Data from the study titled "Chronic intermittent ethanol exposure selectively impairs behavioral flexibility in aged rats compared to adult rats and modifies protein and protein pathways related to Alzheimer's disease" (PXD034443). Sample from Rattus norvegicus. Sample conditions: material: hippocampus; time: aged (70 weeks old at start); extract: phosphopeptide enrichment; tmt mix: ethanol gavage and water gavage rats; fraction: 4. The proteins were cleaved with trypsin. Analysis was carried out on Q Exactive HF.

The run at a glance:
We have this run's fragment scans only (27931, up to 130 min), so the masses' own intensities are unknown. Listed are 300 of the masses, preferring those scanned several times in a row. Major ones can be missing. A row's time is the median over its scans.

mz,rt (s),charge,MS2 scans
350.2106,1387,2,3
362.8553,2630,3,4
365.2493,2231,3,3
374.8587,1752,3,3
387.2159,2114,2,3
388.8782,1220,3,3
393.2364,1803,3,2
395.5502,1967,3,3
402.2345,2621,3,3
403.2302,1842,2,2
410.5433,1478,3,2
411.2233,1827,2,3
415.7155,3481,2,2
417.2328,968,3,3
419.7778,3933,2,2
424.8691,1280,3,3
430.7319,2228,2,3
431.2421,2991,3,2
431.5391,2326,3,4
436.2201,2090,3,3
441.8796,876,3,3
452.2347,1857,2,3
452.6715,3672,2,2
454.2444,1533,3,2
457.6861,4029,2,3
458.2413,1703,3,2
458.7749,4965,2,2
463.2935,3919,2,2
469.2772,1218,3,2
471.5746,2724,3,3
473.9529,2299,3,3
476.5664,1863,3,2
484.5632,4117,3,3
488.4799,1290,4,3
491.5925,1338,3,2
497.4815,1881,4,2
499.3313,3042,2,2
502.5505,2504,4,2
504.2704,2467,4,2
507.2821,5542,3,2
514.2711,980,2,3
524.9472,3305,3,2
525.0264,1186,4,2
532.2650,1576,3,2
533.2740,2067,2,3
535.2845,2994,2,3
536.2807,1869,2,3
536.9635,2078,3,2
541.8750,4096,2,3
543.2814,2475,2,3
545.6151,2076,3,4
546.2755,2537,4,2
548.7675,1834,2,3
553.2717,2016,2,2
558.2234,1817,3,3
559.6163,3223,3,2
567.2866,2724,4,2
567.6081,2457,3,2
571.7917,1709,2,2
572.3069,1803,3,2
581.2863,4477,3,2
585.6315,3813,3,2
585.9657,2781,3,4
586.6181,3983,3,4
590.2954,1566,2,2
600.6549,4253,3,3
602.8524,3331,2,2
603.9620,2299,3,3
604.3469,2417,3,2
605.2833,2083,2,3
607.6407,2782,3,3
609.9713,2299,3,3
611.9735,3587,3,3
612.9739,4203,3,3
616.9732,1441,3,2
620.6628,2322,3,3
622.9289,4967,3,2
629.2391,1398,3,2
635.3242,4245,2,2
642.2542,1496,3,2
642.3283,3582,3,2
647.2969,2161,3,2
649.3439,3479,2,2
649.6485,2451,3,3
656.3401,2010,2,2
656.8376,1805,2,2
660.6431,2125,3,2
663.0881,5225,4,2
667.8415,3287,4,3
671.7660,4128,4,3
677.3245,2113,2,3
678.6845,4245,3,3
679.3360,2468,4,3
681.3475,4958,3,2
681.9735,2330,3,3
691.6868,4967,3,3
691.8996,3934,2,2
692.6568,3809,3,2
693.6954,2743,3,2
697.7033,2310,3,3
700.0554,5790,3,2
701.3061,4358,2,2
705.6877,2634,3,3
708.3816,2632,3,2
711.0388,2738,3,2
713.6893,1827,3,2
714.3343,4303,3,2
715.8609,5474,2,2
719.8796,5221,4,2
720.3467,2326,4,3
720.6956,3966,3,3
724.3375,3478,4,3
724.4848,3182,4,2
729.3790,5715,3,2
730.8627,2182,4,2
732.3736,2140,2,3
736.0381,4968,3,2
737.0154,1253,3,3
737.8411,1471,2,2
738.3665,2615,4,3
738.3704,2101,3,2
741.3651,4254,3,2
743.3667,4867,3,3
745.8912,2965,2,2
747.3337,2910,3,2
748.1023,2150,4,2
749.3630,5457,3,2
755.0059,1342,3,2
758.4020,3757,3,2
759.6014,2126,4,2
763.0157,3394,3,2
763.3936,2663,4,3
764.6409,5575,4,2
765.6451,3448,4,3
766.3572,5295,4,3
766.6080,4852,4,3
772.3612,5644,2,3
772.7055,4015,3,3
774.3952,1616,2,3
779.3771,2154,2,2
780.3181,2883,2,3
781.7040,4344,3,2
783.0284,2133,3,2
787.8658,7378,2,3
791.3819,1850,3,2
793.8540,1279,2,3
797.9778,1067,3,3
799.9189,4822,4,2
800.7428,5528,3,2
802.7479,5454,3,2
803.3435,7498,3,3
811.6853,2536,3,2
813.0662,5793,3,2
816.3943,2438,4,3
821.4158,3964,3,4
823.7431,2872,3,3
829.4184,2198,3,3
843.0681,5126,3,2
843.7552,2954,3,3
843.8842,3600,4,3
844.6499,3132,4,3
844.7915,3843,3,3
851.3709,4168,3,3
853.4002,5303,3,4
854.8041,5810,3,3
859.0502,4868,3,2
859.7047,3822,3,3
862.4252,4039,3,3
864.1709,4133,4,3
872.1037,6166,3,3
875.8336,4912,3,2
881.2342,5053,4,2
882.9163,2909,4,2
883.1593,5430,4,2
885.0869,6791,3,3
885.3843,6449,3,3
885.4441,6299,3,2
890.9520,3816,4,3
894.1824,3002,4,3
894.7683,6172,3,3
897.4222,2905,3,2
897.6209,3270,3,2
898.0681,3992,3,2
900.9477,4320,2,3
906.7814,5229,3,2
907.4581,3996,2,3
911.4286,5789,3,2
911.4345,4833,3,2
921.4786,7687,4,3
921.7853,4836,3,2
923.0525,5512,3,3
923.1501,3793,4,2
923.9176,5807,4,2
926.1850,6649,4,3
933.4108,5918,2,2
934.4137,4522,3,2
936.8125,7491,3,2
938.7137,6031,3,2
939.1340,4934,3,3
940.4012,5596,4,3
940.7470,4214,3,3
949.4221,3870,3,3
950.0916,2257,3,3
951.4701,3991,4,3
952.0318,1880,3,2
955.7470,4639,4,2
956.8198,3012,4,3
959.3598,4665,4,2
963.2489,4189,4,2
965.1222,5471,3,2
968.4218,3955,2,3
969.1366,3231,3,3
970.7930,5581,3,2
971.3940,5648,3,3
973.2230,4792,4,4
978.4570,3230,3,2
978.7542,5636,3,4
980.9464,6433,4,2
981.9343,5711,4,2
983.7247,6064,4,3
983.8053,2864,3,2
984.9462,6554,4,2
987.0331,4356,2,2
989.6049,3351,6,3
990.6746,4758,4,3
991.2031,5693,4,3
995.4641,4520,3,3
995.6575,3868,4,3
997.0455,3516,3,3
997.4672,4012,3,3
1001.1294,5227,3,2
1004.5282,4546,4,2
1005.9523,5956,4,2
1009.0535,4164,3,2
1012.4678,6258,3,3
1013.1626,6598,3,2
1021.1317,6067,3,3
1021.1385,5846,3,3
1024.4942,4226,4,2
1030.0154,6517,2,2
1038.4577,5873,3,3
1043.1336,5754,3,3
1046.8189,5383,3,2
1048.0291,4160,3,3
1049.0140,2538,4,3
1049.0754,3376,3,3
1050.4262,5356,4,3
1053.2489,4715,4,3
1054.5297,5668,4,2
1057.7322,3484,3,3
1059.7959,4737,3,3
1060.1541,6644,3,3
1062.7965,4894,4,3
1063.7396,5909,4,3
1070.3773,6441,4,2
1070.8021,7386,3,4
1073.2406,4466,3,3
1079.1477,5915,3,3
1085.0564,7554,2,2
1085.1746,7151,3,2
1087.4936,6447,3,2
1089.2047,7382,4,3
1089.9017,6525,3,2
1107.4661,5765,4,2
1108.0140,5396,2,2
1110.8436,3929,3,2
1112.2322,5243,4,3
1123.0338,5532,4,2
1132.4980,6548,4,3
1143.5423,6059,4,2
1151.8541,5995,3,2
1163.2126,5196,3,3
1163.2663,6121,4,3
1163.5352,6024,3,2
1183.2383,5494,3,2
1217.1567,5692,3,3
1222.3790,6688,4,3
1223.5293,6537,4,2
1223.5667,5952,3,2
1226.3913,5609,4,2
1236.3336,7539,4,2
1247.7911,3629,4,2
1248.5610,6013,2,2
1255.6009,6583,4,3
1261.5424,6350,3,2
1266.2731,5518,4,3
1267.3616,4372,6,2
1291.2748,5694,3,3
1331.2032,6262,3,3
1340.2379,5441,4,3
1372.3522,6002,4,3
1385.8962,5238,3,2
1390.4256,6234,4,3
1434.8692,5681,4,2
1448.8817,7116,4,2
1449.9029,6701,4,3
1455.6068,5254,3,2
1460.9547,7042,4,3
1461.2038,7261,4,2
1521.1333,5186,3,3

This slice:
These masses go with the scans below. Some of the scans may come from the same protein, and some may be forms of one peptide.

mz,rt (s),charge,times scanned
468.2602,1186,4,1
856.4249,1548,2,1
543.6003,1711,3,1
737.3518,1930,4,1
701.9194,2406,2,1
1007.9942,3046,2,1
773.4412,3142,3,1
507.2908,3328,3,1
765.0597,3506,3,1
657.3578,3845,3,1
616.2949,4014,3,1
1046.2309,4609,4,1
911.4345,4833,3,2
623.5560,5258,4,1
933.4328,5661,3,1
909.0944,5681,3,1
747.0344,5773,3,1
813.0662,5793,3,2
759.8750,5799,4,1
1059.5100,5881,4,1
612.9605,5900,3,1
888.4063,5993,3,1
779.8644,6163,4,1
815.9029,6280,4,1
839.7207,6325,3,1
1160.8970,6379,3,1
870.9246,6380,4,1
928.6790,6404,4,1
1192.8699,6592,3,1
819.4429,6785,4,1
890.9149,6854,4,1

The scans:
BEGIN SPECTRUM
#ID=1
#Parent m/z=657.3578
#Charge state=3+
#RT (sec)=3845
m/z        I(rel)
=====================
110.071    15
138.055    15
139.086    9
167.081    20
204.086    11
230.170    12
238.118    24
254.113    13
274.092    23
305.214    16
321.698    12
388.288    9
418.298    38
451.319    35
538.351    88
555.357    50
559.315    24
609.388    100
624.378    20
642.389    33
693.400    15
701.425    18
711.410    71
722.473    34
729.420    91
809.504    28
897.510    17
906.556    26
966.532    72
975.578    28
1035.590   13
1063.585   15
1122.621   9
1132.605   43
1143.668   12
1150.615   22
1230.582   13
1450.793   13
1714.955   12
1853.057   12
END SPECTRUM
Fragment annotation:
y1 +K[TMTpro]	451.319
y2 +S	538.351
y3 +A	609.388
y4 +L	722.473
y5 +S	809.504
y6 +P	906.556
b1 +[TMTpro]-L	418.298
b2 +H	555.357
b3 +S	642.389
b3(2+)	321.698
b4 +S	729.420
b6 +PA	897.510
y7-H3PO4	975.578
y9-H3PO4	1143.668
b3-H2O	624.378
b4-H2O	711.410
b7-H3PO4	966.532
b8-H3PO4	1063.585
b9-H3PO4	1150.615
b9-H2O	1230.582
a4	701.425
immonium H	110.071
intact tag	305.214
Peptide call: [TMTpro]-LHSSPAS[Phospho]PSLASK[TMTpro] - near certain, 99%

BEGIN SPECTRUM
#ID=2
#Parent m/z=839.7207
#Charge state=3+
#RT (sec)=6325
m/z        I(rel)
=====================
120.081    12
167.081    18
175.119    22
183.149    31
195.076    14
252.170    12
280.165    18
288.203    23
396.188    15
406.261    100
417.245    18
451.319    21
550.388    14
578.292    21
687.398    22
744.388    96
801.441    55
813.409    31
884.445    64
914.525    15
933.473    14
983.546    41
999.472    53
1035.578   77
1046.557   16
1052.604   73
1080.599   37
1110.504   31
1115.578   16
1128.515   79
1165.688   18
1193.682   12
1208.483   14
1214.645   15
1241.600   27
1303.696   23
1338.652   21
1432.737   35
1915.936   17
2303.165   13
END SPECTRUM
Fragment annotation:
y1 +R	175.119
y2 +L	288.203
y3 +E	417.245
y6 +PTE	744.388
b1 +[TMTpro]-T	406.261
b4 +PPS	687.398
b5 +N	801.441
b6 +L	914.525
y7-H3PO4	813.409
y8-H3PO4	884.445
y9-H3PO4	999.472
y10-H3PO4	1128.515
y10-H2O	1208.483
y11-H3PO4	1241.600
y12-H3PO4	1338.652
b7-H3PO4	983.546
b8-H3PO4	1080.599
b9-H3PO4	1193.682
internal PPSN	396.188
Peptide call: [TMTpro]-TPPSNLS[Phospho]PIEDAS[Phospho]PTEELR - near certain, 99%

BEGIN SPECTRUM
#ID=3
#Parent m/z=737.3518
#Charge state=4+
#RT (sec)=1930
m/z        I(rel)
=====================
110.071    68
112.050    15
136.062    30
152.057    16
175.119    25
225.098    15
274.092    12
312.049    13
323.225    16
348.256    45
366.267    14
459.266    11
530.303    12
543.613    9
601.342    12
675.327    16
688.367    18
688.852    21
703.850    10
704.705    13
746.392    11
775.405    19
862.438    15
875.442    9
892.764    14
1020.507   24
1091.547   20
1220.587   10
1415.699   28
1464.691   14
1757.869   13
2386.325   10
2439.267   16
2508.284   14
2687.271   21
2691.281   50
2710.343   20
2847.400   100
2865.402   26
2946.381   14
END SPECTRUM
Fragment annotation:
y1 +R	175.119
y5	459.266
y6 +A	530.303
y7 +A	601.342
y8 +S	688.367
y9 +S	775.405
y10 +S	862.438
y12 +SA	1020.507
y13 +A	1091.547
y14 +E	1220.587
b9-H3PO4(2+)	746.392
b11-H3PO4	1757.869
prec	2946.381
immonium H	110.071
Peptide call: [TMTpro]-HS[Phospho]DSGSDSK[TMTpro]HEASASSSAAAAAAR - toss-up, 40% / [TMTpro]-HSDS[Phospho]GSDSK[TMTpro]HEASASSSAAAAAAR - long shot, 20% / [TMTpro]-HSDSGS[Phospho]DSK[TMTpro]HEASASSSAAAAAAR - long shot, 15% / [TMTpro]-HSDSGSDS[Phospho]K[TMTpro]HEASASSSAAAAAAR - long shot, 15%
The peaks do not settle the modification site.

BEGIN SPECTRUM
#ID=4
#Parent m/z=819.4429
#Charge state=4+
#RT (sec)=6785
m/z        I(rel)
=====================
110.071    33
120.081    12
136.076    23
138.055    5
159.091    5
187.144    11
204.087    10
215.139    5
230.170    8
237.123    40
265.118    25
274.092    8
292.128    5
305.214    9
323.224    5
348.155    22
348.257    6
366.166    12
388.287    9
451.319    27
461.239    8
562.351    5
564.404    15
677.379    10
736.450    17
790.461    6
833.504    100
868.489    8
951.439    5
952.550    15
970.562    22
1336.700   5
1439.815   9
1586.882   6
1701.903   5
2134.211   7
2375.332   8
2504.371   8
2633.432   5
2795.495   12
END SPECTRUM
Fragment annotation:
y1 +K[TMTpro]	451.319
y2 +L	564.404
y4 +GD	736.450
y5 +P	833.504
y6 +H	970.562
y11	1439.815
y12 +F	1586.882
y13 +D	1701.903
y14 +K[TMTpro]	2134.211
y18	2633.432
b2 +TY	265.118
b3 +T	366.166
y6-H2O	952.550
b3-H2O	348.155
b4-H2O	461.239
a2	237.123
internal TI-CO	187.144
internal TI	215.139
internal YQ	292.128
internal EK[TMTpro]	562.351
internal EK[TMTpro]D	677.379
internal LEK[TMTpro]D	790.461
immonium H	110.071
immonium F	120.081
immonium Y	136.076
intact tag	305.214
Peptide call: TYTIYQELEK[TMTpro]DFAAEVVHPGDLK[TMTpro] - near certain, 99%

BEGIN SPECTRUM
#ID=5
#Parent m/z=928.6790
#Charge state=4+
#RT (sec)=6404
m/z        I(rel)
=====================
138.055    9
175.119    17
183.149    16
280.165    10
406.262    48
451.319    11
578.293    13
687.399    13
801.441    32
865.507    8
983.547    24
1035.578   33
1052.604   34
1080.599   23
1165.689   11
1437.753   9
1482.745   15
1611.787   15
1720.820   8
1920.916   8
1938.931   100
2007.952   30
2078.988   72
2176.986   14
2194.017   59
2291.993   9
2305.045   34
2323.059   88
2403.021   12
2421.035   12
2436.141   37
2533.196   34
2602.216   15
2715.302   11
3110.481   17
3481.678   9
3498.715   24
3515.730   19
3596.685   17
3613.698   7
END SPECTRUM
Compared with scan 2, this peptide measures about 1194.55 Da heavier. Recurring here: scan 2's b1, b4, b5 and y1. Shifted by that mass: scan 2's y2 to 1482.745 (y12 here), y3 to 1611.787 (y13 here), y6 to 1938.931 (y16 here).
Fragment annotation:
y1 +R	175.119
y12	1482.745
y13 +E	1611.787
y16 +PTE	1938.931
y19 +DAS[Phospho]	2291.993
y20 +E	2421.035
b1 +[TMTpro]-T	406.262
b4 +PPS	687.399
b5 +N	801.441
y16-H2O	1920.916
y17-H3PO4	2007.952
y18-H3PO4	2078.988
y19-H3PO4	2194.017
y20-H3PO4	2323.059
y20-H2O	2403.021
y21-H3PO4	2436.141
y22-H3PO4	2533.196
b7-H3PO4	983.547
b8-H3PO4	1080.599
b11-H3PO4	1437.753
Peptide call: [TMTpro]-TPPSNLS[Phospho]PIEDAS[Phospho]PTEELRQAAEMEELHR - very likely, 90%

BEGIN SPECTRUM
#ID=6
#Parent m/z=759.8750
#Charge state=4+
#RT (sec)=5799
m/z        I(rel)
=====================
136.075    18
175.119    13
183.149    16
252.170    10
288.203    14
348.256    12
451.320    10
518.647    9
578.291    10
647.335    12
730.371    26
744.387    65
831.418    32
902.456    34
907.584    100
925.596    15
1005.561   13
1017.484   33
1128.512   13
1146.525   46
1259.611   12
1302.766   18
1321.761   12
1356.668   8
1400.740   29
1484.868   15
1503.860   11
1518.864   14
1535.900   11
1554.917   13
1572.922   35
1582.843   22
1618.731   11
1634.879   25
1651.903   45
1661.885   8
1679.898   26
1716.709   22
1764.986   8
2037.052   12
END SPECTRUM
Fragment annotation:
y1 +R	175.119
y2 +L	288.203
y5 +TEE	647.335
y6 +P	744.387
y7 +S	831.418
y8 +A	902.456
y9 +D	1017.484
y10 +E	1146.525
y11 +I	1259.611
y12 +P	1356.668
b3 +[TMTpro]-S[Phospho]K[TMTpro]T	1005.561
b7	1400.740
y10-H2O	1128.512
y14-H2O	1618.731
b3-H3PO4	907.584
b7-H3PO4	1302.766
b9-H3PO4	1582.843
b10-H3PO4	1679.898
b13-H3PO4	2037.052
Peptide call: [TMTpro]-S[Phospho]K[TMTpro]TPPSNLS[Phospho]PIEDASPTEELR - toss-up, 45% / [TMTpro]-SK[TMTpro]T[Phospho]PPSNLS[Phospho]PIEDASPTEELR - long shot, 35% / [TMTpro]-SK[TMTpro]TPPS[Phospho]NLS[Phospho]PIEDASPTEELR - long shot, 15%
The peaks do not settle the modification site.

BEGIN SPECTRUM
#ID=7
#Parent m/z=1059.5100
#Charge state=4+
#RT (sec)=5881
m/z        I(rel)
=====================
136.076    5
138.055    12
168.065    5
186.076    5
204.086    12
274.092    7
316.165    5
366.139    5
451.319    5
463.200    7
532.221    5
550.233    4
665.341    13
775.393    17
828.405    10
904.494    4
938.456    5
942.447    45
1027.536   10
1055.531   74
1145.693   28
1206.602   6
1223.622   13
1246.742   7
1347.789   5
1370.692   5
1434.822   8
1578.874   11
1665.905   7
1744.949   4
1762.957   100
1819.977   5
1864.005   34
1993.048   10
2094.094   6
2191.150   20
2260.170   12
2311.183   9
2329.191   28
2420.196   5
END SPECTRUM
Fragment annotation:
y1 +K[TMTpro]	451.319
y8	1145.693
y9 +T	1246.742
y10 +T	1347.789
y11 +S	1434.822
y13 +GS	1578.874
y14 +S	1665.905
y15 +P	1762.957
y16 +T	1864.005
y17 +E	1993.048
y18 +T	2094.094
y19 +P	2191.150
b4	665.341
b5 +Y	828.405
b6 +N	942.447
b7 +L	1055.531
b9 +PA	1223.622
b10 +F	1370.692
y15-H2O	1744.949
y20-H3PO4	2260.170
y21-H3PO4	2420.196
b9-NH3	1206.602
a7	1027.536
internal PAF	316.165
internal PAFM[Oxidation]	463.200
internal PAFM[Oxidation]S	550.233
immonium Y	136.076
Peptide call: [TMTpro]-SGSEYNLPAFM[Oxidation]SLC[Carbamidomethyl]S[Phospho]PTETPSGSSTTPSSGRPLK[TMTpro] - very likely, 85% / [TMTpro]-SGSEYNLPAFM[Oxidation]S[Phospho]LC[Carbamidomethyl]SPTETPSGSSTTPSSGRPLK[TMTpro] - long shot, 10%
The peaks do not settle the modification site.

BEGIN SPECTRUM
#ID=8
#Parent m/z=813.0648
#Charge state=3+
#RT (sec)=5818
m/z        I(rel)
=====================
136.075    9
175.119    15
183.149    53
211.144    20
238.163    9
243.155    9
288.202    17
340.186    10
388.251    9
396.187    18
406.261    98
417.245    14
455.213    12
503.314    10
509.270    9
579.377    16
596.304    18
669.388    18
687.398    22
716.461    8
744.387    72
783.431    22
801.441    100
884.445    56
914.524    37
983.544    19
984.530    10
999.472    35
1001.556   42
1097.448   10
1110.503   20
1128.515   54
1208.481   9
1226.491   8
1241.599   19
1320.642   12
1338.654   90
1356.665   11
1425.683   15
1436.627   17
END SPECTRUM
Compared with scan 2, the neutral mass is about 79.97 Da lighter. Shared peaks include scan 2's b1, b4, b5, b6, y1, y2, y3 and y6.
Fragment annotation:
y1 +R	175.119
y2 +L	288.202
y3 +E	417.245
y6 +PTE	744.387
y9 +DAS[Phospho]	1097.448
y10 +E	1226.491
y12 +PI	1436.627
b1 +[TMTpro]-T	406.261
b2 +P	503.314
b4 +PS	687.398
b5 +N	801.441
b6 +L	914.524
b7 +S	1001.556
y8-H3PO4	884.445
y9-H3PO4	999.472
y10-H3PO4	1128.515
y10-H2O	1208.481
y11-H3PO4	1241.599
y12-H3PO4	1338.654
y13-H3PO4	1425.683
b4-H2O	669.388
b5-H2O	783.431
b7-H2O	983.544
b7-NH3	984.530
internal PI-CO	183.149
internal PI	211.144
internal PIE	340.186
internal PPSN	396.187
internal PIED	455.213
internal PPSNL	509.270
internal PPSNLS	596.304
Peptide call: [TMTpro]-TPPSNLSPIEDAS[Phospho]PTEELR - near certain, 99%

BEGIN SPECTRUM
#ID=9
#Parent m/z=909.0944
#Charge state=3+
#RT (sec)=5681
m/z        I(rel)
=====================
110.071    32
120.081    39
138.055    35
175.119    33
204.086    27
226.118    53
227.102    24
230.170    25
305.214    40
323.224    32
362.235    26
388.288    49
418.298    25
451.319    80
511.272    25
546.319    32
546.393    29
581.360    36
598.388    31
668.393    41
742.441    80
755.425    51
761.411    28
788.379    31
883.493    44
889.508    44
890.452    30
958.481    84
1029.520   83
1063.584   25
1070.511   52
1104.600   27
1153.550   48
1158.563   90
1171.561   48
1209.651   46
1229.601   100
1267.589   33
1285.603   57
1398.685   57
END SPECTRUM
Fragment annotation:
y1 +R	175.119
y4 +HAQ	511.272
y6 +NY	788.379
y8 +GL	958.481
y9 +A	1029.520
y10 +E	1158.563
y11 +A	1229.601
b1 +[TMTpro]-L	418.298
b2 +Y	581.360
b3 +S	668.393
b4 +S	755.425
b7-H3PO4	1070.511
b8-H3PO4	1171.561
b9-H3PO4	1285.603
b10-H3PO4	1398.685
immonium H	110.071
intact tag	305.214
Peptide call: [TMTpro]-LYSSMS[Phospho]DTNLAEAGLNYHAQR - very likely, 90% / [TMTpro]-LYSSMSDT[Phospho]NLAEAGLNYHAQR - long shot, 5%
The peaks do not settle the modification site.

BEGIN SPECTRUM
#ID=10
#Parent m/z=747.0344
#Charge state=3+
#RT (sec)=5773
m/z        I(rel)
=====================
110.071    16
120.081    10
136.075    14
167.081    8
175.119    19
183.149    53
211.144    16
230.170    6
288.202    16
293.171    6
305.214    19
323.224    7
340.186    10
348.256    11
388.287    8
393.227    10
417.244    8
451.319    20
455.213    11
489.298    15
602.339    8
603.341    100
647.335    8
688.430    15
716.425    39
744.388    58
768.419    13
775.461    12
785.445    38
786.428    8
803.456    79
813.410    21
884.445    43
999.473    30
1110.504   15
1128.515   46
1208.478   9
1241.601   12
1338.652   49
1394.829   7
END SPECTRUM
Compared with scan 8, this peptide measures about 198.09 Da lighter. Shared peaks include that scan's y1, y2, y3 and y6. Moved by the same mass: scan 8's b4 to 489.298 (b2 here), b5 to 603.341 (b3 here), b6 to 716.425 (b4 here), b7 to 803.456 (b5 here).
Fragment annotation:
y1 +R	175.119
y2 +L	288.202
y3 +E	417.244
y5 +TE	647.335
y6 +P	744.388
b2 +[TMTpro]-PS	489.298
b3 +N	603.341
b4 +L	716.425
b5 +S	803.456
y7-H3PO4	813.410
y8-H3PO4	884.445
y9-H3PO4	999.473
y10-H3PO4	1128.515
y10-H2O	1208.478
y11-H3PO4	1241.601
y12-H3PO4	1338.652
b5-H2O	785.445
b5-NH3	786.428
a4	688.430
a5	775.461
internal PI-CO	183.149
internal PI	211.144
internal PIE	340.186
internal PIED	455.213
intact tag	305.214
Peptide call: [TMTpro]-PSNLSPIEDAS[Phospho]PTEELR - near certain, 99%

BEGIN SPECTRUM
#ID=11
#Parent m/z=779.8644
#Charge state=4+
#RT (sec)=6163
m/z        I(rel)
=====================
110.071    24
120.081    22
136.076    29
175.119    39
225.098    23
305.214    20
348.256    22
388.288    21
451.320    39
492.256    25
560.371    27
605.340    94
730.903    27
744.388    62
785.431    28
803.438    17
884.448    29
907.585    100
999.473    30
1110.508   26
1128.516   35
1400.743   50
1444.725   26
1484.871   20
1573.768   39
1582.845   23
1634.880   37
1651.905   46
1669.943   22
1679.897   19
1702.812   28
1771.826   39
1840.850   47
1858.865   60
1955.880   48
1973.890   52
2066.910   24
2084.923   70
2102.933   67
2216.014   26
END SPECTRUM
Relative to scan 2, this peptide measures about 599.29 Da heavier. Shared peaks include scan 2's y1 and y6. Shifted by that mass: that scan's b5 to 1400.743 (b7 here).
Fragment annotation:
y1 +R	175.119
y6	744.388
b7	1400.743
y8-H3PO4	884.448
y9-H3PO4	999.473
y10-H3PO4	1128.516
b3-H3PO4	907.585
b9-H3PO4	1582.845
b10-H3PO4	1679.897
intact tag	305.214
Peptide call: [TMTpro]-SK[TMTpro]T[Phospho]PPSNLS[Phospho]PIEDAS[Phospho]PTEELR - likely, 70% / [TMTpro]-S[Phospho]K[TMTpro]TPPSNLS[Phospho]PIEDAS[Phospho]PTEELR - long shot, 5% / [TMTpro]-SK[TMTpro]TPPS[Phospho]NLS[Phospho]PIEDAS[Phospho]PTEELR - long shot, 5%
The peaks do not settle the modification site.

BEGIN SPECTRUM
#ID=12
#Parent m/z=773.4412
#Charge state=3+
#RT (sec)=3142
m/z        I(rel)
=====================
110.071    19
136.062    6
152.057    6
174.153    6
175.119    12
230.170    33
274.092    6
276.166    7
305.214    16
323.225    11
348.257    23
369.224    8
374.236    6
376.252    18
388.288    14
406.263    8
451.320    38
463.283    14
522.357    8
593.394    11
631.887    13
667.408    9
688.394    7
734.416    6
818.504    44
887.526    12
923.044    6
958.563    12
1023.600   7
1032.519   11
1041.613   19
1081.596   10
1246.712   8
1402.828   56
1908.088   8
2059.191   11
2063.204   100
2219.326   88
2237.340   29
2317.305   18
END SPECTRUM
Fragment annotation:
y1 +K[TMTpro]	451.320
y2 +A	522.357
y3 +A	593.394
y5 +PQ	818.504
b1 +[TMTpro]-A	376.252
b2 +S	463.283
b4 +PQ	688.394
b7(2+) +AAK[TMTpro]	631.887
b8(2+) +A	667.408
y6-H3PO4	887.526
y7-H3PO4	958.563
y13-H3PO4(2+)	923.044
b9-H3PO4	1402.828
a1	348.257
intact tag	305.214
Peptide call: [TMTpro]-ASPQAAK[TMTpro]AS[Phospho]PQAAK[TMTpro] - near certain, 99%

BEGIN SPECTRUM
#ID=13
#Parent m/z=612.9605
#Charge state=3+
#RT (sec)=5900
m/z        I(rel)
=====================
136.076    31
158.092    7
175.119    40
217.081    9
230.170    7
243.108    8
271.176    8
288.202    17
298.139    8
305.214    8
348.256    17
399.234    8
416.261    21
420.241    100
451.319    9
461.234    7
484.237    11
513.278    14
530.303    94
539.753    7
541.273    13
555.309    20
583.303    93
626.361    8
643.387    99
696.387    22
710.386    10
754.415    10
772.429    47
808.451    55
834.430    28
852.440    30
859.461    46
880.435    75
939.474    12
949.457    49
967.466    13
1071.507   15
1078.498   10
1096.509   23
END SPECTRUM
Fragment annotation:
y1 +R	175.119
y2 +L	288.202
y3 +Q	416.261
y4 +N	530.303
y5 +L	643.387
y6 +E	772.429
y7 +S	859.461
b1 +[TMTpro]-D	420.241
b2 +Y	583.303
b3 +L	696.387
y1-NH3	158.092
y2-NH3	271.176
y3-NH3	399.234
y4-NH3	513.278
y5-NH3	626.361
y6-H2O	754.415
b5-H3PO4	880.435
b6-H3PO4	967.466
b7-H3PO4	1096.509
a2	555.309
internal SE	217.081
internal NQ	243.108
immonium Y	136.076
intact tag	305.214
Peptide call: [TMTpro]-DYLS[Phospho]DSELNQLR - near certain, 99%

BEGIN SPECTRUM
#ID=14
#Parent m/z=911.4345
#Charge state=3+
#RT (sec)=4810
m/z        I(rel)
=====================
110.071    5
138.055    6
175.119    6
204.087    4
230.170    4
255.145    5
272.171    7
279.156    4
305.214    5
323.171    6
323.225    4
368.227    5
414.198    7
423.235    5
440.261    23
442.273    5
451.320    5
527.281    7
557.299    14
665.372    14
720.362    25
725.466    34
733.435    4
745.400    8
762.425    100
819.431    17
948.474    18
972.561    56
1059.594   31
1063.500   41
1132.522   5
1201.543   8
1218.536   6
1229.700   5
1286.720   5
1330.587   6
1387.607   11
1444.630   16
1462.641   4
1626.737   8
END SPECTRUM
Fragment annotation:
y1 +R	175.119
y4 +PPA	440.261
y6 +PQ	665.372
y7 +P	762.425
y9 +PL	972.561
y10 +S	1059.594
y12 +GL	1229.700
y13 +G	1286.720
b1 +[TMTpro]-H	442.273
b2 +D	557.299
b2(2+)	279.156
b3 +Y	720.362
b4 +V	819.431
b5 +E	948.474
b6 +D	1063.500
y4-NH3	423.235
y7-NH3	745.400
b7-H2O	1132.522
b11-H3PO4	1462.641
internal PPQ	323.171
immonium H	110.071
intact tag	305.214
Peptide call: [TMTpro]-HDYVEDSS[Phospho]EGGLSPLPPQPPAR - toss-up, 60% / [TMTpro]-HDYVEDS[Phospho]SEGGLSPLPPQPPAR - long shot, 35%
The peaks do not settle the modification site.

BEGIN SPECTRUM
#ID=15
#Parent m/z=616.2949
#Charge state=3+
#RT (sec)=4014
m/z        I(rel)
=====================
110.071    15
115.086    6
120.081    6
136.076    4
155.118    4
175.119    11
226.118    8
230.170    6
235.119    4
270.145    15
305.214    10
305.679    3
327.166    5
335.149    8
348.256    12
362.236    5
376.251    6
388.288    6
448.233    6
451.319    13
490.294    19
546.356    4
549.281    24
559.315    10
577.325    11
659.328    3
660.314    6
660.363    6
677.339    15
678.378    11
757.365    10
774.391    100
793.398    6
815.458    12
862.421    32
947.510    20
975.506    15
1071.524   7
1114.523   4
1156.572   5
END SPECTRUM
Fragment annotation:
y1 +R	175.119
y2 +C[Carbamidomethyl]	335.149
y3 +I	448.233
y4 +T	549.281
y5 +Q	677.339
y6 +P	774.391
b1 +[TMTpro]-G	362.236
b2 +Q	490.294
b3 +S	577.325
b4 +T	678.378
b5 +D	793.398
y5-H2O	659.328
y5-NH3	660.314
y6-NH3	757.365
y9-H3PO4	1071.524
b3-H2O	559.315
b4-H2O	660.363
b6-H3PO4	862.421
b7-H3PO4	975.506
internal PQ	226.118
internal PQT	327.166
intact tag	305.214
Peptide call: [TMTpro]-GQSTDS[Phospho]LPQTIC[Carbamidomethyl]R - near certain, 99%

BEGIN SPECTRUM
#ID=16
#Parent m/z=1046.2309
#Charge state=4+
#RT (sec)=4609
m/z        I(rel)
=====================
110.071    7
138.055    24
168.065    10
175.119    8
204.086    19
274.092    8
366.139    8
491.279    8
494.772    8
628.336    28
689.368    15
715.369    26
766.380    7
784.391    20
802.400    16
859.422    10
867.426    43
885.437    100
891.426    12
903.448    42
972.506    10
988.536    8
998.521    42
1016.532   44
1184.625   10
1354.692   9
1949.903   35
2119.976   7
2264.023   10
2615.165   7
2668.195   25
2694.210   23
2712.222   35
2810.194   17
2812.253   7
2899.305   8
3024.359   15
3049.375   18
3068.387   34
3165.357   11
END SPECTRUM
Fragment annotation:
y1 +R	175.119
y6	689.368
y8 +SD	891.426
y18	1949.903
y26	2810.194
b2 +[TMTpro]-GE	491.279
b3 +H	628.336
b4 +S	715.369
b5 +S	802.400
b6 +T	903.448
b7 +L	1016.532
b9 +PA	1184.625
y20-H3PO4	2119.976
y22-H3PO4	2264.023
y25-H3PO4	2615.165
y26-H3PO4	2712.222
y30-H3PO4	3068.387
b5-H2O	784.391
b6-H2O	885.437
b7-H2O	998.521
b11-H2O	1354.692
a7	988.536
immonium H	110.071
Peptide call: [TMTpro]-GEHSSTLPASTPSYTSGTS[Phospho]PTSLSSLEEDSDSSPSRR - likely, 65% / [TMTpro]-GEHSSTLPASTPS[Phospho]YTSGTSPTSLSSLEEDSDSSPSRR - long shot, 5%
The peaks do not settle the modification site.

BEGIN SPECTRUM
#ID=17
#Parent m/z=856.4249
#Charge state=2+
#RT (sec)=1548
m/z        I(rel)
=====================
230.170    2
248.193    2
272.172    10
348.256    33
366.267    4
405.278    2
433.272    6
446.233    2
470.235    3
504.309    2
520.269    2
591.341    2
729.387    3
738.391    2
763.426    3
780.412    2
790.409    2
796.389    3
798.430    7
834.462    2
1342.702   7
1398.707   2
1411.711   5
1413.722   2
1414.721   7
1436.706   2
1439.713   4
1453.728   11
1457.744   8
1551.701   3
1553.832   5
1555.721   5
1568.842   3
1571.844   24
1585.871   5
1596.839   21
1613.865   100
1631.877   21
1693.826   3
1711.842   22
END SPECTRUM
Fragment annotation:
y2 +PR	272.172
b1 +[TMTpro]-Q	433.272
b2 +A	504.309
b3 +S	591.341
b5 +AT	763.426
b6 +A	834.462
y4-H3PO4	470.235
y7-H3PO4	780.412
b11-H3PO4	1342.702
a1	405.278
prec	1711.842
Peptide call: [TMTpro]-QASATAPGRES[Phospho]PR - very likely, 90%

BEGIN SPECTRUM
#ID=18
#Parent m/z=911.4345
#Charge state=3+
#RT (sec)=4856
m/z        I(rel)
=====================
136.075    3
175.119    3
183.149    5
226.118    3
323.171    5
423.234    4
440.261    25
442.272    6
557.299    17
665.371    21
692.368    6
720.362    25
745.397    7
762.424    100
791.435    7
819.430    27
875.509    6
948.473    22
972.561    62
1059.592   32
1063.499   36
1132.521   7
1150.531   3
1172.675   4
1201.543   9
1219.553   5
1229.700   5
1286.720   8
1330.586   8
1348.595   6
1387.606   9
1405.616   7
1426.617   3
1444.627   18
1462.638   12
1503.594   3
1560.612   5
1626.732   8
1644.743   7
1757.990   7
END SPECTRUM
Fragment annotation:
y1 +R	175.119
y4 +PPA	440.261
y6 +PQ	665.371
y7 +P	762.424
y8 +L	875.509
y9 +P	972.561
y10 +S	1059.592
y11 +L	1172.675
y12 +G	1229.700
y13 +G	1286.720
b1 +[TMTpro]-H	442.272
b2 +D	557.299
b3 +Y	720.362
b4 +V	819.430
b5 +E	948.473
b6 +D	1063.499
b7 +S	1150.531
b10 +S[Phospho]EG	1503.594
b11 +G	1560.612
y4-NH3	423.234
y7-NH3	745.397
b7-H2O	1132.521
b8-H3PO4	1219.553
b9-H3PO4	1348.595
b10-H3PO4	1405.616
b11-H3PO4	1462.638
a3	692.368
a4	791.435
internal PQ	226.118
internal PPQ	323.171
immonium Y	136.075
Peptide call: [TMTpro]-HDYVEDSS[Phospho]EGGLSPLPPQPPAR - very likely, 95%

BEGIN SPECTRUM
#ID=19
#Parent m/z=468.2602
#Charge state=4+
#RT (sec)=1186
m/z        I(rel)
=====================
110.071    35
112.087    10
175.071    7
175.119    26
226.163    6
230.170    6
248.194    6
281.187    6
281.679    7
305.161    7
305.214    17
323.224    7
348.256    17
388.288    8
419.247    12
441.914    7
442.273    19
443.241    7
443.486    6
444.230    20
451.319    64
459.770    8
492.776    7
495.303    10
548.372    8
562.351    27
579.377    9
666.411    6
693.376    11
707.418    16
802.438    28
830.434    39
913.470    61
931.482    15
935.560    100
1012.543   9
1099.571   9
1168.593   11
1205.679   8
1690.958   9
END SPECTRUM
Fragment annotation:
y1 +K[TMTpro]	451.319
y1(2+)	226.163
y2 +Q	579.377
y3 +S	666.411
b1 +[TMTpro]-H	442.273
b4 +HGG	693.376
b5 +H	830.434
b6 +T	931.482
y2-NH3	562.351
y2-NH3(2+)	281.679
b6-H2O	913.470
b7-H2O	1012.543
b8-H2O	1099.571
a5	802.438
internal SS	175.071
immonium H	110.071
intact tag	305.214
Peptide call: [TMTpro]-HHGGHTVSSSQK[TMTpro] - near certain, 99%

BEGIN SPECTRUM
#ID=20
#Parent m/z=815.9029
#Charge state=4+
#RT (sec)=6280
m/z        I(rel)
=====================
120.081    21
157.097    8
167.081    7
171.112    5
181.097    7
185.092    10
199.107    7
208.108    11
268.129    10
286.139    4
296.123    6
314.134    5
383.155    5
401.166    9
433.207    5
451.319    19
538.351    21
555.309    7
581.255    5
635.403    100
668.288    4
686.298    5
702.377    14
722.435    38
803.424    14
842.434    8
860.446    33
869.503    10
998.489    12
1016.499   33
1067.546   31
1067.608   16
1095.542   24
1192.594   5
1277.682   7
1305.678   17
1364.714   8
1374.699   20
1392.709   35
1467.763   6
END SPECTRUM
Fragment annotation:
y1 +K[TMTpro]	451.319
y2 +S	538.351
y3 +P	635.403
y4 +S	722.435
y5 +F	869.503
y7 +PT	1067.608
y11	1467.763
b2 +[TMTpro]-SY	555.309
b3 +F	702.377
b4 +T	803.424
b5 +G	860.446
b5-H2O	842.434
b7-H3PO4	1016.499
internal SP-CO	157.097
internal SP-H2O	167.081
internal TP-CO	171.112
internal TP-H2O	181.097
internal SP	185.092
internal TP	199.107
internal PST-H2O	268.129
internal PST	286.139
internal PSE-H2O	296.123
internal PSE	314.134
internal PSES	401.166
internal SPTF	433.207
immonium F	120.081
Peptide call: [TMTpro]-SYFTGSS[Phospho]PPLSPSTPSESPTFSPSK[TMTpro] - toss-up, 55% / [TMTpro]-SYFTGS[Phospho]SPPLSPSTPSESPTFSPSK[TMTpro] - long shot, 20% / [TMTpro]-SYFTGSSPPLS[Phospho]PSTPSESPTFSPSK[TMTpro] - long shot, 15% / [TMTpro]-SYFTGSSPPLSPST[Phospho]PSESPTFSPSK[TMTpro] - long shot, 5%
The peaks do not settle the modification site.

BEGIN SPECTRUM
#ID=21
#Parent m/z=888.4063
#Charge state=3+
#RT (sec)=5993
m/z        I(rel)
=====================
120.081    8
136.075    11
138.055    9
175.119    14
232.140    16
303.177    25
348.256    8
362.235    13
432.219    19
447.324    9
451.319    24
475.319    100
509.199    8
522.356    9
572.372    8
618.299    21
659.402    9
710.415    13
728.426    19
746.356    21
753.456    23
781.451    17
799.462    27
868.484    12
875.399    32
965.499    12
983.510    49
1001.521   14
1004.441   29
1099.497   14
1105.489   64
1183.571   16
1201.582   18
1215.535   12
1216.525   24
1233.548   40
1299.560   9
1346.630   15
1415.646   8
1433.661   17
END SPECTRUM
Fragment annotation:
y1 +R	175.119
y2 +G	232.140
y3 +A	303.177
y4 +E	432.219
y5 +W	618.299
y6 +Q	746.356
y7 +E	875.399
y8 +E	1004.441
y9 +T	1105.489
y10 +Q	1233.548
y11 +L	1346.630
y12 +S	1433.661
b1 +[TMTpro]-G	362.235
b2 +L	475.319
b3 +P	572.372
b4 +S	659.402
b8	1099.497
y10-H2O	1215.535
y10-NH3	1216.525
y12-H2O	1415.646
b5-H3PO4	728.426
b6-H3PO4	799.462
b8-H3PO4	1001.521
b10-H2O	1299.560
a2	447.324
Peptide call: [TMTpro]-GLPSS[Phospho]ASDMSLQTEEQWEAGR - very likely, 85% / [TMTpro]-GLPSSAS[Phospho]DMSLQTEEQWEAGR - long shot, 10%
The peaks do not settle the modification site.

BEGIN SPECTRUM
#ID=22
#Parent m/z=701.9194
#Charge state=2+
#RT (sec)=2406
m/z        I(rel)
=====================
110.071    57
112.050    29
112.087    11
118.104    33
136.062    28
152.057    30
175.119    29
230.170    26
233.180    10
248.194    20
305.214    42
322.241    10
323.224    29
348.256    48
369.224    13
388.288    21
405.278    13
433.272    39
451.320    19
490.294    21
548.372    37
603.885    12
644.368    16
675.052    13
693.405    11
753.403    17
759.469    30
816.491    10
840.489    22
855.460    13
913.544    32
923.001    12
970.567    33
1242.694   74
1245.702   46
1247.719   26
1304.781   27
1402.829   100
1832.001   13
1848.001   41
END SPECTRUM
Fragment annotation:
y1 +K[TMTpro]	451.320
y2 +P	548.372
y5 +PGG	759.469
y6 +G	816.491
y7 +P	913.544
y8 +G	970.567
b1 +[TMTpro]-Q	433.272
b2 +G	490.294
b4 +PG	644.368
b7 +PGG	855.460
a1	405.278
prec-NH3(2+)	693.405
prec	1402.829
intact tag	305.214
Peptide call: [TMTpro]-QGPGPGGPK[TMTpro] - near certain, 99%

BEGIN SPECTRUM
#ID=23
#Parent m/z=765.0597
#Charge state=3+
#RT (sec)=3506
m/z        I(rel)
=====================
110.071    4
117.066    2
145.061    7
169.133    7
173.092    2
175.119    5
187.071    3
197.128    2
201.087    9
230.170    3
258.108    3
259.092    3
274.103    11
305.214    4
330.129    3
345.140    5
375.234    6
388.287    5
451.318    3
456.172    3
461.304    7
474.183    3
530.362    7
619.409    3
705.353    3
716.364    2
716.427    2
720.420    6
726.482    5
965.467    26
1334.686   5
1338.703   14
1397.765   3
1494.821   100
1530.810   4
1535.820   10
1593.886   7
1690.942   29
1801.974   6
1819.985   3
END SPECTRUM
Fragment annotation:
y1 +R	175.119
y3 +LS	375.234
y6 +SQD	705.353
y8 +PY	965.467
y9 +K[TMTpro]	1397.765
y10 +P	1494.821
y11 +V	1593.886
y12 +P	1690.942
y13 +E	1819.985
b2 +SG	145.061
b3 +E	274.103
b4 +A	345.140
b5 +E	474.183
y13-H2O	1801.974
b5-H2O	456.172
a2	117.066
internal PV-CO	169.133
internal EA-CO	173.092
internal GE	187.071
internal PV	197.128
internal EA	201.087
internal GEA	258.108
internal EE	259.092
internal EAE	330.129
internal PK[TMTpro]	530.362
internal PVPK[TMTpro]	726.482
intact tag	305.214
Peptide call: SGEAEEPVPK[TMTpro]PYSQDLSR - near certain, 99%

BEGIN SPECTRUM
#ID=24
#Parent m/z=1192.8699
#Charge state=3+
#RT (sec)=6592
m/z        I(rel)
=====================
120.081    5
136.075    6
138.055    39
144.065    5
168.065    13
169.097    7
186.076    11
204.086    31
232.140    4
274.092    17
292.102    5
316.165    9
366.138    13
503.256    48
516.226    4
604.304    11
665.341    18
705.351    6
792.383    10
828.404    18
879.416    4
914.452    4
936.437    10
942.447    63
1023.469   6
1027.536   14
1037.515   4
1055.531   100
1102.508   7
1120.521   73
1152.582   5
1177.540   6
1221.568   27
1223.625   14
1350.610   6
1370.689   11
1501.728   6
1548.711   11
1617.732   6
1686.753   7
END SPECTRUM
Compared with scan 7, this peptide measures about 658.42 Da lighter. Shared peaks include scan 7's b4, b5, b6, b7, b9 and b10.
Fragment annotation:
y2 +GR	232.140
y5 +PSS	503.256
y6 +T	604.304
y7 +T	705.351
y8 +S	792.383
y9 +S	879.416
y10 +G	936.437
y11 +S	1023.469
y12 +P	1120.521
y13 +T	1221.568
y14 +E	1350.610
y16 +PT	1548.711
b4	665.341
b5 +Y	828.404
b6 +N	942.447
b7 +L	1055.531
b8 +P	1152.582
b9 +A	1223.625
b10 +F	1370.689
b11 +M	1501.728
y12-H2O	1102.508
y17-H3PO4	1617.732
b7-H2O	1037.515
a6	914.452
a7	1027.536
internal PA	169.097
internal PAF	316.165
immonium F	120.081
immonium Y	136.075
Peptide call: [TMTpro]-SGSEYNLPAFMSLC[Carbamidomethyl]S[Phospho]PTETPSGSSTTPSSGR - very likely, 85% / [TMTpro]-SGSEYNLPAFMS[Phospho]LC[Carbamidomethyl]SPTETPSGSSTTPSSGR - long shot, 10%
The peaks do not settle the modification site.

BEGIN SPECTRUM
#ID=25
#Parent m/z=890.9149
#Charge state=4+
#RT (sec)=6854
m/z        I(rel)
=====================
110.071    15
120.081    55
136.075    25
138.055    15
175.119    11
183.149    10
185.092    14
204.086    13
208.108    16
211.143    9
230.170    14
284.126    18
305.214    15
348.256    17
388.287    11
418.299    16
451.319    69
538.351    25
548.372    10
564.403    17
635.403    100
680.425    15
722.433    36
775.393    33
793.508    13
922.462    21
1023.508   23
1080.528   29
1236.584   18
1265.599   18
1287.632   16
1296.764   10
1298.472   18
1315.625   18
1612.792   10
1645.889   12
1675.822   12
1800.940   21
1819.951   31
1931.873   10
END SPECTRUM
Fragment annotation:
y1 +K[TMTpro]	451.319
y2 +S	538.351
y3 +P	635.403
y4 +S	722.433
b4	775.393
b5 +F	922.462
b6 +T	1023.508
b7 +G	1080.528
b9-H3PO4	1236.584
internal PL-CO	183.149
internal PS	185.092
internal PL	211.143
immonium F	120.081
immonium Y	136.075
intact tag	305.214
Peptide call: [TMTpro]-GYSYFTGSS[Phospho]PPLS[Phospho]PSTPSESPTFSPSK[TMTpro] - long shot, 15% / [TMTpro]-GYSYFTGSS[Phospho]PPLSPSTPSES[Phospho]PTFSPSK[TMTpro] - long shot, 15% / [TMTpro]-GYSYFTGSS[Phospho]PPLSPST[Phospho]PSESPTFSPSK[TMTpro] - long shot, 10% / [TMTpro]-GYSYFTGSSPPLS[Phospho]PSTPSES[Phospho]PTFSPSK[TMTpro] - long shot, 5%
The peaks do not settle the modification site.

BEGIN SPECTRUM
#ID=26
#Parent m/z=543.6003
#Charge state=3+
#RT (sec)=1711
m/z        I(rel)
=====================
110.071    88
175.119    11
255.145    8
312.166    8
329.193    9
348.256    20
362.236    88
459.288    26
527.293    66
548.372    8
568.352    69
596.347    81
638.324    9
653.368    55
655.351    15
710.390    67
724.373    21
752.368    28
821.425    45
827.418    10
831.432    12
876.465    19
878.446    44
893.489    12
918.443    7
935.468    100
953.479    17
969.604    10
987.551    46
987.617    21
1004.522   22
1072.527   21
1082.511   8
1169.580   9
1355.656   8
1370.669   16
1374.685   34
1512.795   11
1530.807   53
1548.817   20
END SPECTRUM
Fragment annotation:
y1 +R	175.119
y3 +GP	329.193
y5 +PT	527.293
y6 +Q	655.351
b1 +[TMTpro]-G	362.236
b2 +P	459.288
b3 +H	596.347
b4 +G	653.368
b5 +G	710.390
y2-NH3	255.145
y3-NH3	312.166
y6-NH3	638.324
y7-H3PO4	724.373
y8-H3PO4	821.425
y9-H3PO4	878.446
y10-H3PO4	935.468
y11-H3PO4	1072.527
y12-H3PO4	1169.580
b7-H3PO4	876.465
b8-H3PO4	1004.522
a3	568.352
immonium H	110.071
Peptide call: [TMTpro]-GPHGGPS[Phospho]QPTGPR - near certain, 99%

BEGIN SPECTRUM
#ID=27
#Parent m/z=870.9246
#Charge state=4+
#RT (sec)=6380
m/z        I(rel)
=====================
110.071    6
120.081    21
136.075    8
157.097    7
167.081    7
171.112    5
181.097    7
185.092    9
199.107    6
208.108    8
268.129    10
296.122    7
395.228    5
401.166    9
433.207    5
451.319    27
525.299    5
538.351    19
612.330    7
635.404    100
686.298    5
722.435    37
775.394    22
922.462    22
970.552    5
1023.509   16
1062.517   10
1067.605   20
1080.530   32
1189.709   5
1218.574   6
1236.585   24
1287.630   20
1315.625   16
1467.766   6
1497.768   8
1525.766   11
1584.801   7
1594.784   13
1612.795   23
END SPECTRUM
Fragment annotation:
y1 +K[TMTpro]	451.319
y2 +S	538.351
y3 +P	635.404
y4 +S	722.435
y6 +TF	970.552
y7 +P	1067.605
y11	1467.766
b2 +[TMTpro]-GY	525.299
b3 +S	612.330
b4 +Y	775.394
b5 +F	922.462
b6 +T	1023.509
b7 +G	1080.530
b7-H2O	1062.517
b9-H3PO4	1236.585
internal SP-CO	157.097
internal SP-H2O	167.081
internal TP-CO	171.112
internal TP-H2O	181.097
internal SP	185.092
internal TP	199.107
internal PPLS	395.228
internal PSES	401.166
internal SPTF	433.207
immonium F	120.081
immonium Y	136.075
Peptide call: [TMTpro]-GYSYFTGSS[Phospho]PPLSPSTPSESPTFSPSK[TMTpro] - toss-up, 55% / [TMTpro]-GYSYFTGSSPPLS[Phospho]PSTPSESPTFSPSK[TMTpro] - long shot, 20% / [TMTpro]-GYSYFTGS[Phospho]SPPLSPSTPSESPTFSPSK[TMTpro] - long shot, 15% / [TMTpro]-GYSYFTGSSPPLSPST[Phospho]PSESPTFSPSK[TMTpro] - long shot, 5%
The peaks do not settle the modification site.

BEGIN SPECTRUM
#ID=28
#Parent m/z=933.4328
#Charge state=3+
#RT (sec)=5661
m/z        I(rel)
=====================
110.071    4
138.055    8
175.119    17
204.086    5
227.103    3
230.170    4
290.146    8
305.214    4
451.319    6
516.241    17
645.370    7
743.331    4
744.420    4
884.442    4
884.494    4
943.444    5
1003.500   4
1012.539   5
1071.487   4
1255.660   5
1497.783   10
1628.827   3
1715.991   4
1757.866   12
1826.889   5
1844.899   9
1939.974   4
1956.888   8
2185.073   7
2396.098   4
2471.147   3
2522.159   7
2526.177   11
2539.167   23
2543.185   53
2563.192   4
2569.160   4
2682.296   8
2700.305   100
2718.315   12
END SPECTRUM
Fragment annotation:
y1 +R	175.119
y2 +D	290.146
y4 +PE	516.241
b4	744.420
b8	1255.660
b10 +LE	1497.783
b11 +M	1628.827
b12 +E	1757.866
b13 +S	1844.899
y7-H3PO4	743.331
y9-H3PO4	943.444
y17-H3PO4	1956.888
b6-NH3	1012.539
b13-H2O	1826.889
b14-H2O	1939.974
b17-H3PO4	2185.073
b20-H3PO4	2526.177
intact tag	305.214
Peptide call: [TMTpro]-PNLDREPELEMESLTGS[Phospho]PEDR - very likely, 85% / [TMTpro]-PNLDREPELEMESLT[Phospho]GSPEDR - long shot, 5%
The peaks do not settle the modification site.

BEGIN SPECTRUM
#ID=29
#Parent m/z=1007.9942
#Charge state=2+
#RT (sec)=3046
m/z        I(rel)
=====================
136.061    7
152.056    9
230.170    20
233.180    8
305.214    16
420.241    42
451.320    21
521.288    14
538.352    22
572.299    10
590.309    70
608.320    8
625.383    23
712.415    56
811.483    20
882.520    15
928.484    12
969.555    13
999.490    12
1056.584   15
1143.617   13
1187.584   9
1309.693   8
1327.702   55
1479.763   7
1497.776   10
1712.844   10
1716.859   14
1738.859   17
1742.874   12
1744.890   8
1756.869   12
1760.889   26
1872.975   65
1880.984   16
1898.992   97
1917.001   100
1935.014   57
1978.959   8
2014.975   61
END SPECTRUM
Fragment annotation:
y1 +K[TMTpro]	451.320
y2 +S	538.352
y3 +S	625.383
y4 +S	712.415
y5 +V	811.483
y6 +A	882.520
y7 +S	969.555
y8 +S	1056.584
y9 +S	1143.617
y11 +PS	1327.702
b1 +[TMTpro]-D	420.241
b2 +T	521.288
y11-H2O	1309.693
y13-H3PO4	1497.776
b3-H3PO4	590.309
prec	2014.975
intact tag	305.214
Peptide call: [TMTpro]-DTS[Phospho]PSSSSAVSSSK[TMTpro] - likely, 70% / [TMTpro]-DTSPS[Phospho]SSSAVSSSK[TMTpro] - long shot, 30%
The peaks do not settle the modification site.

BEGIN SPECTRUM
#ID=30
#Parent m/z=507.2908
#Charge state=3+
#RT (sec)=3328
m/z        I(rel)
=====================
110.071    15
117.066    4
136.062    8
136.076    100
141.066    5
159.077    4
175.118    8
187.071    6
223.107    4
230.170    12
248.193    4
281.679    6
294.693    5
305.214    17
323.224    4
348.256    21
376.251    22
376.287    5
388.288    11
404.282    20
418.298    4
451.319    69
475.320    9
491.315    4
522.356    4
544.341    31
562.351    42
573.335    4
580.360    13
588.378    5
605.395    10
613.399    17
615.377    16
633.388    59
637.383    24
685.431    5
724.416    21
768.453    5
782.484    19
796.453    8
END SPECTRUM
Fragment annotation:
y1 +K[TMTpro]	451.319
y2 +E	580.360
y3 +G	637.383
y4 +S	724.416
b1 +[TMTpro]-V	404.282
b2 +A	475.320
b3 +S	562.351
b4 +A	633.388
b5 +Y	796.453
y2-H2O(2+)	281.679
b3-H2O	544.341
b4-H2O	615.377
a1	376.287
a4	605.395
a5	768.453
internal AS-H2O	141.066
internal AS	159.077
internal GE	187.071
immonium Y	136.076
intact tag	305.214
Peptide call: [TMTpro]-VASAYSGEK[TMTpro] - near certain, 99%

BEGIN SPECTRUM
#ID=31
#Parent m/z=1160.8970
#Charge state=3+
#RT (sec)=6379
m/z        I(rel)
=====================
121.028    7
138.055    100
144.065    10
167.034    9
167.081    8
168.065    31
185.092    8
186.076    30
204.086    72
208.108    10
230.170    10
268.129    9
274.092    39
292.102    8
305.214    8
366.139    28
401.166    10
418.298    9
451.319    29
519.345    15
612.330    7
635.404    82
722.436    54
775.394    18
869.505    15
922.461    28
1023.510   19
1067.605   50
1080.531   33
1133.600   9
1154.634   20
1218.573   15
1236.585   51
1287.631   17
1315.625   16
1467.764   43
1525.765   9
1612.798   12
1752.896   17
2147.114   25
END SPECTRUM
Fragment annotation:
y1 +K[TMTpro]	451.319
y3 +PS	635.404
y4 +S	722.436
y5 +F	869.505
y7 +PT	1067.605
y8 +S	1154.634
y11 +PSE	1467.764
y14 +PST	1752.896
y18	2147.114
b3 +[TMTpro]-GYS	612.330
b4 +Y	775.394
b5 +F	922.461
b6 +T	1023.510
b7 +G	1080.531
b9-H3PO4	1236.585
internal SP-H2O	167.081
internal SP	185.092
internal PSES	401.166
intact tag	305.214
Peptide call: [TMTpro]-GYSYFTGSS[Phospho]PPLSPSTPSESPTFSPSK[TMTpro] - toss-up, 60% / [TMTpro]-GYSYFTGS[Phospho]SPPLSPSTPSESPTFSPSK[TMTpro] - long shot, 20% / [TMTpro]-GYSYFTGSSPPLS[Phospho]PSTPSESPTFSPSK[TMTpro] - long shot, 10%
The peaks do not settle the modification site.

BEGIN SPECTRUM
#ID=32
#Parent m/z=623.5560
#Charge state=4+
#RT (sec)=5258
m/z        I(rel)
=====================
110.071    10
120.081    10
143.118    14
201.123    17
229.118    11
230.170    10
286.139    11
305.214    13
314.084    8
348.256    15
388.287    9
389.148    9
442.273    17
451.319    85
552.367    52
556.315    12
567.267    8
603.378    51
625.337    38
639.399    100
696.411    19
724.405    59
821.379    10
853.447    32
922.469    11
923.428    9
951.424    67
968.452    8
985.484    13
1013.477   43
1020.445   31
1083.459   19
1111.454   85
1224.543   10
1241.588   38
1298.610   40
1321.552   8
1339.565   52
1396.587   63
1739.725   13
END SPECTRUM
Fragment annotation:
y1 +K[TMTpro]	451.319
y2 +T	552.367
y3 +S	639.399
y14(2+)	968.452
b1 +[TMTpro]-H	442.273
b2 +N	556.315
b5 +S[Phospho]VE	951.424
b6 +C[Carbamidomethyl]	1111.454
b7 +L	1224.543
b8 +D	1339.565
b9 +G	1396.587
b12 +LDD	1739.725
b3-H3PO4	625.337
b4-H3PO4	724.405
b5-H3PO4	853.447
b6-H3PO4	1013.477
b8-H3PO4	1241.588
b8-H2O	1321.552
b9-H3PO4	1298.610
b12-H3PO4(2+)	821.379
a5	923.428
a6	1083.459
internal IS	201.123
internal VE	229.118
internal LDG	286.139
internal VEC[Carbamidomethyl]	389.148
immonium H	110.071
intact tag	305.214
Peptide call: [TMTpro]-HNS[Phospho]VEC[Carbamidomethyl]LDGLDDISTK[TMTpro] - near certain, 99%

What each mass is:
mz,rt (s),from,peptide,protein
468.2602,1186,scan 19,[TMTpro]-HHGGHTVSSSQK[TMTpro],Bsn
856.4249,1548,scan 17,[TMTpro]-QASATAPGRES[Phospho]PR,Bsn
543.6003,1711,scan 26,[TMTpro]-GPHGGPS[Phospho]QPTGPR,Bsn
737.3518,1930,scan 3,[TMTpro]-HS[Phospho]DSGSDSK[TMTpro]HEASASSSAAAAAAR (site uncertain),Bsn
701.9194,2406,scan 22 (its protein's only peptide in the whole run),[TMTpro]-QGPGPGGPK[TMTpro],Sfpq (rests on one peptide)
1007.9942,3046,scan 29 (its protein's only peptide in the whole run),[TMTpro]-DTS[Phospho]PSSSSAVSSSK[TMTpro] (site uncertain),Pphln1 (rests on one peptide)
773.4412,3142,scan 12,[TMTpro]-ASPQAAK[TMTpro]AS[Phospho]PQAAK[TMTpro],Bsn
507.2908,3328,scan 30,[TMTpro]-VASAYSGEK[TMTpro],Bsn
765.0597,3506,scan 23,SGEAEEPVPK[TMTpro]PYSQDLSR,Bsn
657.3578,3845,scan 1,[TMTpro]-LHSSPAS[Phospho]PSLASK[TMTpro],Bsn
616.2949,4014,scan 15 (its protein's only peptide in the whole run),[TMTpro]-GQSTDS[Phospho]LPQTIC[Carbamidomethyl]R,RCG62304 (A6HC03) (rests on one peptide)
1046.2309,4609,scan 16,[TMTpro]-GEHSSTLPASTPSYTSGTS[Phospho]PTSLSSLEEDSDSSPSRR (uncertain),"Bsn, if the peptide is right"
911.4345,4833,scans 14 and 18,[TMTpro]-HDYVEDSS[Phospho]EGGLSPLPPQPPAR,Bsn
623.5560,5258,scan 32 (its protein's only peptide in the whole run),[TMTpro]-HNS[Phospho]VEC[Carbamidomethyl]LDGLDDISTK[TMTpro],Kcnj3 (rests on one peptide)
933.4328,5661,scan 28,[TMTpro]-PNLDREPELEMESLTGS[Phospho]PEDR (site uncertain),Bsn
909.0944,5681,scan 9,[TMTpro]-LYSSMS[Phospho]DTNLAEAGLNYHAQR (site uncertain),Bsn
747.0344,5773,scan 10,[TMTpro]-PSNLSPIEDAS[Phospho]PTEELR,Bsn (or a close relative)
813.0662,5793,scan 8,[TMTpro]-TPPSNLSPIEDAS[Phospho]PTEELR,Bsn (or a close relative)
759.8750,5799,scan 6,[TMTpro]-S[Phospho]K[TMTpro]TPPSNLS[Phospho]PIEDASPTEELR (site uncertain),Bsn
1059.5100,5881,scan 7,[TMTpro]-SGSEYNLPAFM[Oxidation]SLC[Carbamidomethyl]S[Phospho]PTETPSGSSTTPSSGRPLK[TMTpro] (site uncertain),Bsn
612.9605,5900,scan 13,[TMTpro]-DYLS[Phospho]DSELNQLR,Bsn
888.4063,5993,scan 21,[TMTpro]-GLPSS[Phospho]ASDMSLQTEEQWEAGR (site uncertain),Bsn
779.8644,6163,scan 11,[TMTpro]-SK[TMTpro]T[Phospho]PPSNLS[Phospho]PIEDAS[Phospho]PTEELR (site uncertain),Bsn
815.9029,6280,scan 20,[TMTpro]-SYFTGSS[Phospho]PPLSPSTPSESPTFSPSK[TMTpro] (site uncertain),Bsn
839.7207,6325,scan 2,[TMTpro]-TPPSNLS[Phospho]PIEDAS[Phospho]PTEELR,Bsn (or a close relative)
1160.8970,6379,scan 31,[TMTpro]-GYSYFTGSS[Phospho]PPLSPSTPSESPTFSPSK[TMTpro] (site uncertain),Bsn
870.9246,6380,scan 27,[TMTpro]-GYSYFTGSS[Phospho]PPLSPSTPSESPTFSPSK[TMTpro] (site uncertain),Bsn
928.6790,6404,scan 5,[TMTpro]-TPPSNLS[Phospho]PIEDAS[Phospho]PTEELRQAAEMEELHR,Bsn (or a close relative)
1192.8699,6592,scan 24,[TMTpro]-SGSEYNLPAFMSLC[Carbamidomethyl]S[Phospho]PTETPSGSSTTPSSGR (site uncertain),Bsn
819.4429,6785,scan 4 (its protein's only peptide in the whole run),TYTIYQELEK[TMTpro]DFAAEVVHPGDLK[TMTpro],Yars1 (rests on one peptide)
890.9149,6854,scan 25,[TMTpro]-GYSYFTGSS[Phospho]PPLS[Phospho]PSTPSESPTFSPSK[TMTpro] (only a guess),"Bsn, if the peptide is right"

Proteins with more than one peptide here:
- Scans 1, 2, 3, 5, 6, 7, 8, 9, 10, 11, 12, 13, 14, 17, 18, 19, 20, 21, 23, 24, 26, 27, 28, 30 and 31: 21 peptides of Protein bassoon (Bsn, O88778). These scans cover residues 95-107, 569-582, 655-672, 809-830, 949-969, 1085-1115, 1144-1177, 1205-1217, 1352-1364, 1462-1488, 1973-1993, 2524-2544, 2630-2653, 3004-3015, 3441-3449 and 3592-3603 of its 3938 residues. 3 of the peptides could also come from a close relative. Scans 16 and 25 may belong here too.